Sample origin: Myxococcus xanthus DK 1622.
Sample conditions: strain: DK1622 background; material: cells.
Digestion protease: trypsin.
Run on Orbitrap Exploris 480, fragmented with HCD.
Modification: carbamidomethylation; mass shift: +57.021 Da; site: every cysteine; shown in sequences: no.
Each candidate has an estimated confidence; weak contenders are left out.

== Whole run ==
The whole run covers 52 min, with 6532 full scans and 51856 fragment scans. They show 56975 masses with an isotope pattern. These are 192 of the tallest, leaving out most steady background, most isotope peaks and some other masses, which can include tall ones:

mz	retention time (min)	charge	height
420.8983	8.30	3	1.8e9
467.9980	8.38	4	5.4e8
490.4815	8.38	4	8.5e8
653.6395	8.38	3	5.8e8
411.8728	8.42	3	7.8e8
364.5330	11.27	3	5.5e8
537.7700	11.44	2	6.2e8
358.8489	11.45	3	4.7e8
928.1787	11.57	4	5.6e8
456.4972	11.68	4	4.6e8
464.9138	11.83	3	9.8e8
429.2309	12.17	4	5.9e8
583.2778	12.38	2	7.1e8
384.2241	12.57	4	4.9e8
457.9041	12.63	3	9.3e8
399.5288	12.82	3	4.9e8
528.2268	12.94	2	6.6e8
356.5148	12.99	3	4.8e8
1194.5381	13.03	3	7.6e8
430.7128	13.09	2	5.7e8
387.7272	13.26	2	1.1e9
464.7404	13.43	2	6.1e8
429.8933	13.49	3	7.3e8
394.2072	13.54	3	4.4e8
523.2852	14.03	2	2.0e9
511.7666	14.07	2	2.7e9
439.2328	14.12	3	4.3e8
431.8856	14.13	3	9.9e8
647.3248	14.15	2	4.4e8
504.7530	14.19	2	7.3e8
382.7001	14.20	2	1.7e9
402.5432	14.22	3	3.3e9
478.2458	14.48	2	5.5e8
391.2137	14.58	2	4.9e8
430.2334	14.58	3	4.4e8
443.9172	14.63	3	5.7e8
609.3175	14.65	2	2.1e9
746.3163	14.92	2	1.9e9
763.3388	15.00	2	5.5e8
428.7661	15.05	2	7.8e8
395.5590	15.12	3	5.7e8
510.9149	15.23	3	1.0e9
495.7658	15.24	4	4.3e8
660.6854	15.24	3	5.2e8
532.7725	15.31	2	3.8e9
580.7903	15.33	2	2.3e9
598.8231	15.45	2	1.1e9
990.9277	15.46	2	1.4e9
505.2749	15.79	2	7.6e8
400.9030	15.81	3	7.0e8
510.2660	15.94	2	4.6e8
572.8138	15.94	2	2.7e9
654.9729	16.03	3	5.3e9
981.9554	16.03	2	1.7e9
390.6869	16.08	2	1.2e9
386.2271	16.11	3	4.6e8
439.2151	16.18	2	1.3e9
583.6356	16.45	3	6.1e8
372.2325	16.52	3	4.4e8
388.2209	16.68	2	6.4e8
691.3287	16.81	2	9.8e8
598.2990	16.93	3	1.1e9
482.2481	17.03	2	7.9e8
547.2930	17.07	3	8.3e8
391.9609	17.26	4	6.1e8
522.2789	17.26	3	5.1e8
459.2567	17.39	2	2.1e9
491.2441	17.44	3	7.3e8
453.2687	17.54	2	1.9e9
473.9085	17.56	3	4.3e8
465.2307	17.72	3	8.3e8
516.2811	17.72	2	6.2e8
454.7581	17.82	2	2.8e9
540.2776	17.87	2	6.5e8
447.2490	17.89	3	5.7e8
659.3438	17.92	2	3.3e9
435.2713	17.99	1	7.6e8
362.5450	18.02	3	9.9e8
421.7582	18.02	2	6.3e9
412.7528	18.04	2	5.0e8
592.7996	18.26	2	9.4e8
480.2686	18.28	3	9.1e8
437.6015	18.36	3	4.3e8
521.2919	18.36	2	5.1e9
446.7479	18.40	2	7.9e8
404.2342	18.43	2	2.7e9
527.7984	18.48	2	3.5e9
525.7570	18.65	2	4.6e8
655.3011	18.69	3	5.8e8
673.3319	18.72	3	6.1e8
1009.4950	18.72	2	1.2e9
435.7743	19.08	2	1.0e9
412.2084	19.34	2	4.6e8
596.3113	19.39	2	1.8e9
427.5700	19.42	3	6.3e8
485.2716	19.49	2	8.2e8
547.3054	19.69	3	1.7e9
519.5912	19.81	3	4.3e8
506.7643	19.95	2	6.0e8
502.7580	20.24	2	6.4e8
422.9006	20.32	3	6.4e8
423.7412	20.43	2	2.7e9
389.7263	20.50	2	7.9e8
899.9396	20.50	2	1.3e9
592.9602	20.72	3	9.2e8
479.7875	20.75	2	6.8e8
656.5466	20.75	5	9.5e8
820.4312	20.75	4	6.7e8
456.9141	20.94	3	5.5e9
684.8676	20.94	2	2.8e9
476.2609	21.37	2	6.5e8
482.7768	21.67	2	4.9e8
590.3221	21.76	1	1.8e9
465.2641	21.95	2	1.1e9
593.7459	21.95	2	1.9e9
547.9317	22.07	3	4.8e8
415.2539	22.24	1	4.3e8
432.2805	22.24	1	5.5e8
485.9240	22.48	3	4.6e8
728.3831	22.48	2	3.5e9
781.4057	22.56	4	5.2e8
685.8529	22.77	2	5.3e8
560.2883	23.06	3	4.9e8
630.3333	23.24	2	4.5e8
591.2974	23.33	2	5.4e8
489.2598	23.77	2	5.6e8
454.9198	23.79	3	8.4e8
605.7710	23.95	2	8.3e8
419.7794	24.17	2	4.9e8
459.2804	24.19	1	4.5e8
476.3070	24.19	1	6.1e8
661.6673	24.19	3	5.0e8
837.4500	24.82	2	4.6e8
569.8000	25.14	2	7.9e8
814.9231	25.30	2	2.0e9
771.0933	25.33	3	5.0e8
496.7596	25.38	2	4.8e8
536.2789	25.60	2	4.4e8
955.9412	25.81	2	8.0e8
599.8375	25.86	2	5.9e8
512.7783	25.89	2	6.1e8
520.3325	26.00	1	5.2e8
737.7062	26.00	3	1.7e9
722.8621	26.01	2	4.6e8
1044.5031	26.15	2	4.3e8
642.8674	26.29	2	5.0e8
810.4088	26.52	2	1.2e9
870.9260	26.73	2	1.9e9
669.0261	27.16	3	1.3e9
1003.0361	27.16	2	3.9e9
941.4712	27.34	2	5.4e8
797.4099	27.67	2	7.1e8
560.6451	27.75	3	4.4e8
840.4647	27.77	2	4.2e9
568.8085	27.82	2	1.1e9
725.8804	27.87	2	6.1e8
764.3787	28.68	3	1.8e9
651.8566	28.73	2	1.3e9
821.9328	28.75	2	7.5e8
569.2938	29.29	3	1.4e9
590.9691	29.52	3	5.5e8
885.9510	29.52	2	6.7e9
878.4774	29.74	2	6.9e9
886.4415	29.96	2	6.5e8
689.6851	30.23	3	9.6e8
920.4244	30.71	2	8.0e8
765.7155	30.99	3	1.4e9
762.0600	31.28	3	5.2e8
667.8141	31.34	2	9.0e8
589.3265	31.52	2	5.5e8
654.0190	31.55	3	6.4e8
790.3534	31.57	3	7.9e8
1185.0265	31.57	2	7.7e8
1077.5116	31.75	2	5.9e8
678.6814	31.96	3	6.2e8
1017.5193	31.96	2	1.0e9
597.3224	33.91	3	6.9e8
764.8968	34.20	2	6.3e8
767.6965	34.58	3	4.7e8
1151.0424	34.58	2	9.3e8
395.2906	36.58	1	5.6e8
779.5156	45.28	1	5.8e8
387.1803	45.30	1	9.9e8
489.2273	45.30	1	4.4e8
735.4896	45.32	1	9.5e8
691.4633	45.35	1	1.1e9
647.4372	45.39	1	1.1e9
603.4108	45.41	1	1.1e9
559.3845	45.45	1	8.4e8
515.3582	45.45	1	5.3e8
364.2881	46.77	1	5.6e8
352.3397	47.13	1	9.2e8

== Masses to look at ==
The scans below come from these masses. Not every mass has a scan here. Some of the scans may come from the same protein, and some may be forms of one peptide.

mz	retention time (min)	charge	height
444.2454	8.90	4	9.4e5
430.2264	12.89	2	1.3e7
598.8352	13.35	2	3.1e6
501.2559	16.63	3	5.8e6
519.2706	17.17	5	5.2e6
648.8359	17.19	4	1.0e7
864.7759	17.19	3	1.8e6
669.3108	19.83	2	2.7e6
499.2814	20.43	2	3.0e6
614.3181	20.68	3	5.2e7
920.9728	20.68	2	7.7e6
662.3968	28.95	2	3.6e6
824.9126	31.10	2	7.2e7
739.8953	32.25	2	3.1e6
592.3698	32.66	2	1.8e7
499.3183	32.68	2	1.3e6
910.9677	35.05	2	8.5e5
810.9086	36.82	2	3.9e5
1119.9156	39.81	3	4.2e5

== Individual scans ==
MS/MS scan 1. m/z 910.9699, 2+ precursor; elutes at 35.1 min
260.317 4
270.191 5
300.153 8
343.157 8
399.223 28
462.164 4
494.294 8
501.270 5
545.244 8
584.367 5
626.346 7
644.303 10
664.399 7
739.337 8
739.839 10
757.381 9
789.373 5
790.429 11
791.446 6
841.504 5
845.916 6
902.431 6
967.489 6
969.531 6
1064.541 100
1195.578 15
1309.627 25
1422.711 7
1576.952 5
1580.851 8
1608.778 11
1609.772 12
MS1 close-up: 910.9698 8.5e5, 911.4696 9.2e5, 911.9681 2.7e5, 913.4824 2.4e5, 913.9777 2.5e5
Proposed sequence: VIADINMPGMDGITFVK
Est. probability: 99%
Source protein: Chemotaxis protein CheY (MXAN_6033, Q1CZK5)
Peak identities: {"internal IAD": 300.153, "internal DIN": 343.157, "b4+": 399.223, "y4+": 494.294, "b6+": 626.346, "y6+": 664.399, "b7+": 757.381, "y9+": 967.489, "y10+": 1064.541, "y11+": 1195.578, "y12+": 1309.627, "y13+": 1422.711, "y15+": 1608.778, "y15+ isotope": 1609.772}

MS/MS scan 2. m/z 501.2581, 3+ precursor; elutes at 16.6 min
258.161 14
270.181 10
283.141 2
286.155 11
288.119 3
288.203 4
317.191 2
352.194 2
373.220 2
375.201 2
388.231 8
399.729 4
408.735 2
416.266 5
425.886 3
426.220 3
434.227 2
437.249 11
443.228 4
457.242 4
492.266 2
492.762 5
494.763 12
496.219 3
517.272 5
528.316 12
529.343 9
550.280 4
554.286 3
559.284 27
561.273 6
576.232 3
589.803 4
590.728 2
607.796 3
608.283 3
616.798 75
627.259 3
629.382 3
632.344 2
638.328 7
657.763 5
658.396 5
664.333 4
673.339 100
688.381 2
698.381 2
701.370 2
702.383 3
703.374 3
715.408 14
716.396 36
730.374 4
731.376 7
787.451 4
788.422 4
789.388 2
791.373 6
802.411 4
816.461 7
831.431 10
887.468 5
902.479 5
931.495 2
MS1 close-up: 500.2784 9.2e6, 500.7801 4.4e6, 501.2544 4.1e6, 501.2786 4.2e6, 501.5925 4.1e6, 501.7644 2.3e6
Proposed sequence: GVLDEDRVTEAAAR
Est. probability: 99%
Source protein: Type II/IV secretion system protein (MXAN_2658, Q1D8Z6)
Peak identities: {"b3+": 270.181, "y3+": 317.191, "y4+": 388.231, "y8++": 437.249, "y9++": 494.763, "y5+": 517.272, "y10-H2O++": 550.280, "y10++": 559.284, "y11-H2O++": 607.796, "y11-NH3++": 608.283, "y11++": 616.798, "b13++": 664.333, "y12++": 673.339}

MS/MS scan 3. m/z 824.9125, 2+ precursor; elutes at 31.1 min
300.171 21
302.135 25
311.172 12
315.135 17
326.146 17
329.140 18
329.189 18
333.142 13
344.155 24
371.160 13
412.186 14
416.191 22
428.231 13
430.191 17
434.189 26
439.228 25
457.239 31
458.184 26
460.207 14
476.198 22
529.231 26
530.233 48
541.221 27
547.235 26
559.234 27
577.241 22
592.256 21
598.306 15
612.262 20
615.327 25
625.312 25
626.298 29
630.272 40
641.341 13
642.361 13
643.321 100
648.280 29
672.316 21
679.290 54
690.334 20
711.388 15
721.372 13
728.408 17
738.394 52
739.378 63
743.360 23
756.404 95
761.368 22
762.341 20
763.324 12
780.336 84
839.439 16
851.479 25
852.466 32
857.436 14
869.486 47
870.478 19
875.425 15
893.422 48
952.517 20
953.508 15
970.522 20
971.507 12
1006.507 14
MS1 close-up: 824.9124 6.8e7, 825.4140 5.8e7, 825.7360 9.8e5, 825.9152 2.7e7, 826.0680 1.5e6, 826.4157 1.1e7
Proposed sequence: no peptide assigned

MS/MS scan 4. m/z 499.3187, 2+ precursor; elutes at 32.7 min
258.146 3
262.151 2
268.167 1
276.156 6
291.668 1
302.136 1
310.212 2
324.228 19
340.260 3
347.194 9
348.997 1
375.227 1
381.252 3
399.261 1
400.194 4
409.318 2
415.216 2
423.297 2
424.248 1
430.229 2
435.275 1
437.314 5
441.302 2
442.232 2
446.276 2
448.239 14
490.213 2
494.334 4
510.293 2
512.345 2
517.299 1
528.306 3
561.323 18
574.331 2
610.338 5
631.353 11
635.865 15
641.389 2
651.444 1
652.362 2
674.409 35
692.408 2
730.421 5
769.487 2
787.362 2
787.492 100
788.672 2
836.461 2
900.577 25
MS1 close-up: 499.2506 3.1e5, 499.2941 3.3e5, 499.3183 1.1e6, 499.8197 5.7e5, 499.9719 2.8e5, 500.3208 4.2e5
Proposed sequence: PILLLTAEK
Est. probability: 99%
Source protein: Chemotaxis protein CheY (MXAN_6033, Q1CZK5)
Peak identities: {"y2-H2O+": 258.146, "y2+": 276.156, "internal TAE": 302.136, "b3+": 324.228, "internal ILL": 340.260, "y3+": 347.194, "internal LLTA": 399.261, "a4+": 409.318, "internal LTAE": 415.216, "y4-H2O+": 430.229, "b4+": 437.314, "y4+": 448.239, "y5+": 561.323, "b6+": 651.444, "y6+": 674.409, "y7-H2O+": 769.487, "y7+": 787.492, "y8+": 900.577}

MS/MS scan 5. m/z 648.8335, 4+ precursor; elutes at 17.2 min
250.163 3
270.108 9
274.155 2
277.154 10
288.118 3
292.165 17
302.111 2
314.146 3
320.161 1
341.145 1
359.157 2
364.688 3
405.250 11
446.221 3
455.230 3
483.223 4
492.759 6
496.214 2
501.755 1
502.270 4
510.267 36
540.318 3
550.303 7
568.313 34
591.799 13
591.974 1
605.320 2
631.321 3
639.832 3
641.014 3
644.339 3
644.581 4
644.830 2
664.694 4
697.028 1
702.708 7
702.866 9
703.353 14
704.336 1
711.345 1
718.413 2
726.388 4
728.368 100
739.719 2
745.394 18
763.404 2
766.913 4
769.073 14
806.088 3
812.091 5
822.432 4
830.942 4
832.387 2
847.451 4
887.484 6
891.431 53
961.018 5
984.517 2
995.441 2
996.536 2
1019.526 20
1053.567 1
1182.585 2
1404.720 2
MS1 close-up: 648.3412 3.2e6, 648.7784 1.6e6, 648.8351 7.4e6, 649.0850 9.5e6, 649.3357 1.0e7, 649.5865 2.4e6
Proposed sequence: GTEAGANAFIQKPVSHHELTETVR
Est. probability: 99%
Source protein: Chemotaxis protein CheY (MXAN_6033, Q1CZK5)
Peak identities: {"b3-H2O+": 270.108, "b3+": 288.118, "internal AGAN": 314.146, "b4-H2O+": 341.145, "b4+": 359.157, "y8++": 492.759, "y5+": 605.320, "y16+++": 641.014, "precursor-NH3++++": 644.581, "precursor-NH3++++ isotope": 644.830, "y17+++": 664.694, "y18+++": 702.708, "y12++": 702.866, "y6+": 718.413, "y19+++": 726.388, "y20+++": 745.394, "y13++": 766.913, "y21+++": 769.073, "y22+++": 812.091, "y14-NH3++": 822.432, "y14++": 830.942, "y7+": 847.451, "y15++": 887.484, "y16++": 961.018, "y8+": 984.517, "y17++": 996.536, "y18++": 1053.567, "y12+": 1404.720}

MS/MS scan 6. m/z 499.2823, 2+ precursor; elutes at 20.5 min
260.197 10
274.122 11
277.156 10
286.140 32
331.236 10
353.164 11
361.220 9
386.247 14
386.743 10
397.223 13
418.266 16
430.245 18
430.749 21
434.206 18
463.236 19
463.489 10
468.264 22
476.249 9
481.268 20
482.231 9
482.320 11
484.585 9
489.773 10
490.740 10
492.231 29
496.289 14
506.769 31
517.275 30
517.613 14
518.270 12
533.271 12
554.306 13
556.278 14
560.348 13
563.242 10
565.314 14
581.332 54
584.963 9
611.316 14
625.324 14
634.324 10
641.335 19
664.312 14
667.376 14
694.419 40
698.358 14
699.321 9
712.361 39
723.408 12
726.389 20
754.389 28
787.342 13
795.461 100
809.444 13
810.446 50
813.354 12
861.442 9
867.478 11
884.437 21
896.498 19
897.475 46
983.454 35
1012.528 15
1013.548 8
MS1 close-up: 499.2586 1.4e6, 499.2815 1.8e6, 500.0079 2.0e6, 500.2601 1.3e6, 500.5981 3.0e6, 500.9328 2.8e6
Proposed sequence: TTTLYSALK
Est. probability: 99%
Source protein: Type II/IV secretion system protein (MXAN_2658, Q1D8Z6)
Peak identities: {"y2+": 260.197, "b3-H2O+": 286.140, "y3+": 331.236, "y4+": 418.266, "y5+": 581.332, "y6+": 694.419, "y7+": 795.461, "y8+": 896.498}

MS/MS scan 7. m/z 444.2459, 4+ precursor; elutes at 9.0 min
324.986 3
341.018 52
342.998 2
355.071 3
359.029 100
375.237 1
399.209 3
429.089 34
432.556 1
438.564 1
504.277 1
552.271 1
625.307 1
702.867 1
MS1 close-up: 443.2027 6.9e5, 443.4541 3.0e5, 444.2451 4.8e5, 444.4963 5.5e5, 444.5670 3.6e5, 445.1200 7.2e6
Proposed sequence: IQKPVSHHELTETVR
Est. probability: 60%
Source protein: Chemotaxis protein CheY (MXAN_6033, Q1CZK5), if the peptide is right
Peak identities: {"y3+": 375.237, "y4+": 504.277, "y12++": 702.867}

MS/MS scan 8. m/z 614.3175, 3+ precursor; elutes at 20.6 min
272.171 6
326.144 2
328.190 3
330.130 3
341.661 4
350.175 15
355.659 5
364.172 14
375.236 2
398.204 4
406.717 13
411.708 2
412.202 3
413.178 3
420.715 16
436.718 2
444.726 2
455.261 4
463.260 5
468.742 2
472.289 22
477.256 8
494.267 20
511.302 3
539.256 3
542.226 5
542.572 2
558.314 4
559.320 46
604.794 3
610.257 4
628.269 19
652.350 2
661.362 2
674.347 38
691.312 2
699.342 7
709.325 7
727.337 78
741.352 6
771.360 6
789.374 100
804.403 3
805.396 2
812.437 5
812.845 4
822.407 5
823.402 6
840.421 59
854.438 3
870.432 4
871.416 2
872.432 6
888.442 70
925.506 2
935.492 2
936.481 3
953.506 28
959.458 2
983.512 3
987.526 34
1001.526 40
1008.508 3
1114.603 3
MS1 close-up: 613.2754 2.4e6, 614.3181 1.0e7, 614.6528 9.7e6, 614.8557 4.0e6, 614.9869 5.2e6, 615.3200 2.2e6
Proposed sequence: STHSTNVLLVDDSPTVR
Est. probability: 99%
Source protein: Chemotaxis protein CheY (MXAN_6033, Q1CZK5)
Peak identities: {"b3+": 326.144, "internal LVD": 328.190, "internal VDD": 330.130, "b7-NH3++": 355.659, "b7++": 364.172, "y3+": 375.236, "b8-H2O++": 411.708, "b8-NH3++": 412.202, "b4+": 413.178, "b8++": 420.715, "y8++": 444.726, "y4-NH3+": 455.261, "b9-NH3++": 468.742, "y4+": 472.289, "b9++": 477.256, "y5+": 559.320, "b6-H2O+": 610.257, "b6+": 628.269, "y6+": 674.347, "a7+": 699.342, "b7-H2O+": 709.325, "b7+": 727.337, "y7-H2O+": 771.360, "y7+": 789.374, "b8-H2O+": 822.407, "b8-NH3+": 823.402, "b8+": 840.421, "y8-H2O+": 870.432, "y8-NH3+": 871.416, "y8+": 888.442, "a9+": 925.506, "b9-H2O+": 935.492, "b9-NH3+": 936.481, "b9+": 953.506, "y9-H2O+": 983.512, "y9+": 1001.526, "y10+": 1114.603}

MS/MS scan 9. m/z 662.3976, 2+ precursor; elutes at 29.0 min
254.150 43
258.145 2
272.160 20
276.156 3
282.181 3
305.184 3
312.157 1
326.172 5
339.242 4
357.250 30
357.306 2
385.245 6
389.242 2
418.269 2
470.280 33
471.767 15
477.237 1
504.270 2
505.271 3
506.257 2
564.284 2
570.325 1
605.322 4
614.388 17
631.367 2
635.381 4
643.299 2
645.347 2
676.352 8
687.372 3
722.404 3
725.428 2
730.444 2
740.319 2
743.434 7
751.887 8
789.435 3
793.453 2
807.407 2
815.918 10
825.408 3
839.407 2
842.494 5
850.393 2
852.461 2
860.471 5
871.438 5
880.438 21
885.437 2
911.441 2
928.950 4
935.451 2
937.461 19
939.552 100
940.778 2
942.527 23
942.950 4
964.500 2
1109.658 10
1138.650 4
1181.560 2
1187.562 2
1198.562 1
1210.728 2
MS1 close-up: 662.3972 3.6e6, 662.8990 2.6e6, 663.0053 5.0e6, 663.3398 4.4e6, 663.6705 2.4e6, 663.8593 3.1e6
Proposed sequence: LTGLPVEPVLSAK
Est. probability: 99%
Source protein: Type II/IV secretion system protein (MXAN_2658, Q1D8Z6)
Peak identities: {"b3-H2O+": 254.150, "b3+": 272.160, "y3+": 305.184, "internal PVE": 326.172, "a4+": 357.250, "b4+": 385.245, "y4+": 418.269, "y9++": 470.280, "y6+": 614.388, "internal PVEPVL": 635.381, "y7+": 743.434, "y8+": 842.494, "y9+": 939.552, "y11+": 1109.658}
Probable co-eluting peptide: LNEQEDRLEAIASELEK (3+, m/z 663.01): y2+ 276.156, y3+ 389.242, y6+ 676.352, y7+ 789.435, y8+ 860.471

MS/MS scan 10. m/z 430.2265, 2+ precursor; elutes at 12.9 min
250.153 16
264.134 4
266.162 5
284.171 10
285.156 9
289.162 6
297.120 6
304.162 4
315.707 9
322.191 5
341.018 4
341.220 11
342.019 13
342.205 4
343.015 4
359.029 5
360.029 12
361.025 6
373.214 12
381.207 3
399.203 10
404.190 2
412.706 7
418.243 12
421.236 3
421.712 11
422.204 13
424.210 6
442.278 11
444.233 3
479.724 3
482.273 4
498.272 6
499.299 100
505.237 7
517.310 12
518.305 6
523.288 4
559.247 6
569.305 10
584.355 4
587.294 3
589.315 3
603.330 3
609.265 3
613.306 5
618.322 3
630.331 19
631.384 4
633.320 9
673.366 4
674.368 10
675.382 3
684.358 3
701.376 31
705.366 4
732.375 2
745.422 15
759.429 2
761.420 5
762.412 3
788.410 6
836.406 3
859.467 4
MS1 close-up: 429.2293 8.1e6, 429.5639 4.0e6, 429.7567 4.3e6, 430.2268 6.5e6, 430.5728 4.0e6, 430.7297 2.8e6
Proposed sequence: ASAMPQVR
Est. probability: 98%
Source protein: Chemotaxis protein CheY (MXAN_6033, Q1CZK5)
Peak identities: {"y4++": 250.153, "precursor-NH3++": 421.712, "y4-NH3+": 482.273, "y4+": 499.299, "y6+": 701.376, "y7+": 788.410}

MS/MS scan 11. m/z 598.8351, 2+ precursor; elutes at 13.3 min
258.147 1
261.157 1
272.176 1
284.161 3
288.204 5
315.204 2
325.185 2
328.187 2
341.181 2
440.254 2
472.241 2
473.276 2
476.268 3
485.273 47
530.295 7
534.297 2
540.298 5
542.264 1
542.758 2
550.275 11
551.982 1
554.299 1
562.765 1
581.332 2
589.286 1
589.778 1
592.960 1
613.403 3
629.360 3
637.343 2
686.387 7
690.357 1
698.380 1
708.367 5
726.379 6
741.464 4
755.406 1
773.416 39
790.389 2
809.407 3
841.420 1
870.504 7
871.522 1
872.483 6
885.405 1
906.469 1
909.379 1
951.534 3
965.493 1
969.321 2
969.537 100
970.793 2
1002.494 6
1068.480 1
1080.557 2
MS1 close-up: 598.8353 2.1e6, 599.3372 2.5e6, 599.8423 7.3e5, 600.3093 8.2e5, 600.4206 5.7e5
Proposed sequence: VQPVSGVGGTAPK
Est. probability: 99%
Source protein: Type II/IV secretion system protein (MXAN_2658, Q1D8Z6)
Peak identities: {"internal PVS": 284.161, "y3+": 315.204, "b3+": 325.185, "internal PVSG": 341.181, "internal PVSGV": 440.254, "y5+": 473.276, "y11-H2O++": 476.268, "y11++": 485.273, "y6+": 530.295, "y12-H2O++": 540.298, "y7+": 629.360, "y8+": 686.387, "y9-H2O+": 755.406, "y9+": 773.416, "y10+": 872.483, "y11-H2O+": 951.534, "y11+": 969.537, "y12-NH3+": 1080.557}

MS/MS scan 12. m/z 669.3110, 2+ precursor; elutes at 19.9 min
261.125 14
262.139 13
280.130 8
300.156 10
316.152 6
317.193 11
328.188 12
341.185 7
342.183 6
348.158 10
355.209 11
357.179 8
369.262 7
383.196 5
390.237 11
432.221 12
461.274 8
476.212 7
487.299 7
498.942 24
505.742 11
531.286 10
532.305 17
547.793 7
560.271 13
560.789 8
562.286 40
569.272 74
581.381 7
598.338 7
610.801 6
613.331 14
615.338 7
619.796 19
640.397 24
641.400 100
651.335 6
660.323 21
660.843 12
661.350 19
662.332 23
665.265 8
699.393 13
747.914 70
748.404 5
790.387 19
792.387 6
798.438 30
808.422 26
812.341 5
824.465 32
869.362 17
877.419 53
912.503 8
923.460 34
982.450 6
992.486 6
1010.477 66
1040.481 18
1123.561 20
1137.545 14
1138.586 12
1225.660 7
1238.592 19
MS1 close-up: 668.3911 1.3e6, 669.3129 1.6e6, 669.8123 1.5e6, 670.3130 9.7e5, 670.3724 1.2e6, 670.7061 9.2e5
Proposed sequence: EAPYSQMVDAAR
Est. probability: 99%
Source protein: Type II/IV secretion system protein (MXAN_2658, Q1D8Z6)
Peak identities: {"b3-H2O+": 280.130, "y3+": 317.193, "internal PYS": 348.158, "internal VDAA": 357.179, "y4+": 432.221, "internal PYSQ": 476.212, "y5+": 531.286, "y10-H2O++": 560.271, "y10++": 569.272, "y6+": 662.332, "y7+": 790.387, "y8+": 877.419, "y9+": 1040.481, "y10+": 1137.545}
Probable co-eluting peptide: VDLSDFEAAKDK (2+, m/z 669.33): y2+ 262.139, b3+ 328.188, y3+ 390.237, y4+ 461.274, y5+ 532.305, y6+ 661.350, y7+ 808.422, y9+ 1010.477, y10+ 1123.561, y11+ 1238.592

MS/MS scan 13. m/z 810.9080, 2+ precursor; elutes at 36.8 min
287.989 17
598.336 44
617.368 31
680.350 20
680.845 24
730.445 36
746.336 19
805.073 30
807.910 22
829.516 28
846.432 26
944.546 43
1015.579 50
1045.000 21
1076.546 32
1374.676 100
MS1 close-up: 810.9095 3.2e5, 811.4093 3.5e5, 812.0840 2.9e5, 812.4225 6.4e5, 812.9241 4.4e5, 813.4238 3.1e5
Proposed sequence: FVDDEADVLDILTR
Est. probability: 90%
Source protein: histidine kinase (MXAN_4445, Q1D407)
Peak identities: {"y5+": 617.368, "y6+": 730.445, "y7+": 829.516, "y8+": 944.546, "y9+": 1015.579, "y12+": 1374.676}

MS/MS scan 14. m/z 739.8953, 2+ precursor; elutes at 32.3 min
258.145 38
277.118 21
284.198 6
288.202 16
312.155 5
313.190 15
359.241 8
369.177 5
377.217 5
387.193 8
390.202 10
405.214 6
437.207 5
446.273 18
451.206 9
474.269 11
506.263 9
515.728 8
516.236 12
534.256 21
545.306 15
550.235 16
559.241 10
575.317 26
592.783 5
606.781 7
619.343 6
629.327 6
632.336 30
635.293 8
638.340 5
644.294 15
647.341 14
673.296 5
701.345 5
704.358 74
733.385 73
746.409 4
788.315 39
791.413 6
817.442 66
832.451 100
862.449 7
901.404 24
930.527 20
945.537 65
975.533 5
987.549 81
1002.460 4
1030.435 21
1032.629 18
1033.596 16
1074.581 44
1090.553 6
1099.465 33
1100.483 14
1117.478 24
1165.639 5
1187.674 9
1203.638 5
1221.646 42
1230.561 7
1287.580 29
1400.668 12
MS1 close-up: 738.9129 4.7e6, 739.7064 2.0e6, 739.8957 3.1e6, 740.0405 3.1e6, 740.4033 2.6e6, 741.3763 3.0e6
Proposed sequence: TGVFEIVTSAGELR
Est. probability: 99%
Source protein: Type II/IV secretion system protein (MXAN_2658, Q1D8Z6)
Peak identities: {"b3+": 258.145, "y2+": 288.202, "a4+": 377.217, "internal FEI": 390.202, "b4+": 405.214, "y4+": 474.269, "a5+": 506.263, "b5+": 534.256, "y5+": 545.306, "a6+": 619.343, "b6-H2O+": 629.327, "y6+": 632.336, "b6+": 647.341, "y7+": 733.385, "b7+": 746.409, "y8+": 832.451, "y9+": 945.537, "y10+": 1074.581, "y11-H2O+": 1203.638, "y11+": 1221.646}
Probable co-eluting peptide: DAGRSDADLESLGLIEESALR (3+, m/z 739.71): y3+ 359.241, y4+ 446.273, y5+ 575.317, y6+ 704.358, b8+ 788.315, y7+ 817.442, b9+ 901.404, y8+ 930.527, y9+ 987.549, b11+ 1117.478, b12+ 1230.561, b13+ 1287.580, b14+ 1400.668

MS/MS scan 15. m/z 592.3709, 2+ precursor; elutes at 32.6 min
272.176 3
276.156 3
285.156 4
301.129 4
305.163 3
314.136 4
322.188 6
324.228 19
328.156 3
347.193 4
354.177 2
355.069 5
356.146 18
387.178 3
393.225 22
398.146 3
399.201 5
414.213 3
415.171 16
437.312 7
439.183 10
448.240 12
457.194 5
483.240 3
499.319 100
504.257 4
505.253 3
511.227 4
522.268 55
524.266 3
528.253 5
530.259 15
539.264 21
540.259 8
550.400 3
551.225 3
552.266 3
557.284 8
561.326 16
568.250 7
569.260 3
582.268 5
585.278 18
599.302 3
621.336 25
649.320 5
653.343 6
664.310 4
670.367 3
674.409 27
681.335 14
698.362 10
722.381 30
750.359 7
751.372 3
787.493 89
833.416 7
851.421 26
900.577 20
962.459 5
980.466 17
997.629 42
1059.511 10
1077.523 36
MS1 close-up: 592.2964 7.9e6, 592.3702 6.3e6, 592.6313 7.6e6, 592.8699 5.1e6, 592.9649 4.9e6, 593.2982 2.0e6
Relative to scan 4, this peptide measures about 186.10 Da heavier. The two peak together, so the shorter may have broken off the longer in the ion source. Shared peaks include scan 4's y2+, y3+, y4+, y5+, y6+, y7+ and y8+.
Proposed sequence: SVPILLLTAEK
Est. probability: 99%
Source protein: Chemotaxis protein CheY (MXAN_6033, Q1CZK5)
Peak identities: {"y2+": 276.156, "internal PIL": 324.228, "y3+": 347.193, "internal PILL": 437.312, "y4+": 448.240, "y9++": 499.319, "internal PILLL": 550.400, "y5+": 561.326, "y6+": 674.409, "y7+": 787.493, "y8+": 900.577, "y9+": 997.629}
Probable co-eluting peptide: AVNNWLPEETVEAFR (3+, m/z 592.29): b3+ 285.156, y2+ 322.188, y3+ 393.225, b4+ 399.201, y4+ 522.268, b5+ 585.278, y5+ 621.336, b6+ 698.362, y6+ 722.381, y7+ 851.421, y8+ 980.466, y9+ 1077.523

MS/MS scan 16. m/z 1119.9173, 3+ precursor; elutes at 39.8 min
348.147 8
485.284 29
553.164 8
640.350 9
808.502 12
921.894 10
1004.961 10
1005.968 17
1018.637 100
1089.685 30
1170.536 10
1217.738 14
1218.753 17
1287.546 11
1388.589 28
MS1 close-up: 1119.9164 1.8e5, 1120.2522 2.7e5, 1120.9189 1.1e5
Proposed sequence: VCSHCAQETTLTPDELLALQAPLPLLPGGVR at M+1
Est. probability: 90%
Source protein: Type II/IV secretion system protein (MXAN_2658, Q1D8Z6)
Peak identities: {"y5+": 485.284, "y8+": 808.502, "b16++": 921.894, "b18-H2O++": 1004.961, "y10+": 1018.637, "y11+": 1089.685, "y12+": 1217.738, "b11+": 1287.546, "b12+": 1388.589}

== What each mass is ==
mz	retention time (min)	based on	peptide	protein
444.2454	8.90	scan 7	IQKPVSHHELTETVR (uncertain)	Chemotaxis protein CheY (Q1CZK5), if the peptide is right
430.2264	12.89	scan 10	ASAMPQVR	Chemotaxis protein CheY (Q1CZK5)
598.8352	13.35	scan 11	VQPVSGVGGTAPK	Type II/IV secretion system protein (Q1D8Z6)
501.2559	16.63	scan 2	GVLDEDRVTEAAAR	Type II/IV secretion system protein (Q1D8Z6)
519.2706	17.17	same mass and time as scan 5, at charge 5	GTEAGANAFIQKPVSHHELTETVR	Chemotaxis protein CheY (Q1CZK5)
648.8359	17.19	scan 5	GTEAGANAFIQKPVSHHELTETVR	Chemotaxis protein CheY (Q1CZK5)
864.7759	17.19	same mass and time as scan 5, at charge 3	GTEAGANAFIQKPVSHHELTETVR	Chemotaxis protein CheY (Q1CZK5)
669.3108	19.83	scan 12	EAPYSQMVDAAR	Type II/IV secretion system protein (Q1D8Z6)
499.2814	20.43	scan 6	TTTLYSALK	Type II/IV secretion system protein (Q1D8Z6)
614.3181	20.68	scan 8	STHSTNVLLVDDSPTVR	Chemotaxis protein CheY (Q1CZK5)
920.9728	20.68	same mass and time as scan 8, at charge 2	STHSTNVLLVDDSPTVR	Chemotaxis protein CheY (Q1CZK5)
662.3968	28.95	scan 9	LTGLPVEPVLSAK	Type II/IV secretion system protein (Q1D8Z6)
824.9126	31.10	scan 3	no label	-
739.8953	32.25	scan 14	TGVFEIVTSAGELR	Type II/IV secretion system protein (Q1D8Z6)
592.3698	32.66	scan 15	SVPILLLTAEK	Chemotaxis protein CheY (Q1CZK5)
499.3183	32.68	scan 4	PILLLTAEK	Chemotaxis protein CheY (Q1CZK5)
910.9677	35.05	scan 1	VIADINMPGMDGITFVK	Chemotaxis protein CheY (Q1CZK5)
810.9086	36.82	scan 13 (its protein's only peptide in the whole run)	FVDDEADVLDILTR	histidine kinase (Q1D407) (rests on one peptide)
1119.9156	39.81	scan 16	VCSHCAQETTLTPDELLALQAPLPLLPGGVR at M+1	Type II/IV secretion system protein (Q1D8Z6)

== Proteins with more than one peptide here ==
- Scans 1, 4, 5, 8, 10 and 15: 6 peptides of Chemotaxis protein CheY (MXAN_6033, Q1CZK5). These scans cover residues 2-18, 53-69, 73-91 and 99-122 of its 128 residues. Scan 7 may belong here too.
- Scans 2, 6, 9, 11, 12, 14 and 16: 7 peptides of Type II/IV secretion system protein (MXAN_2658, Q1D8Z6). These scans cover residues 2-14, 90-103, 166-178, 380-388, 505-535, 554-567 and 573-584 of its 615 residues.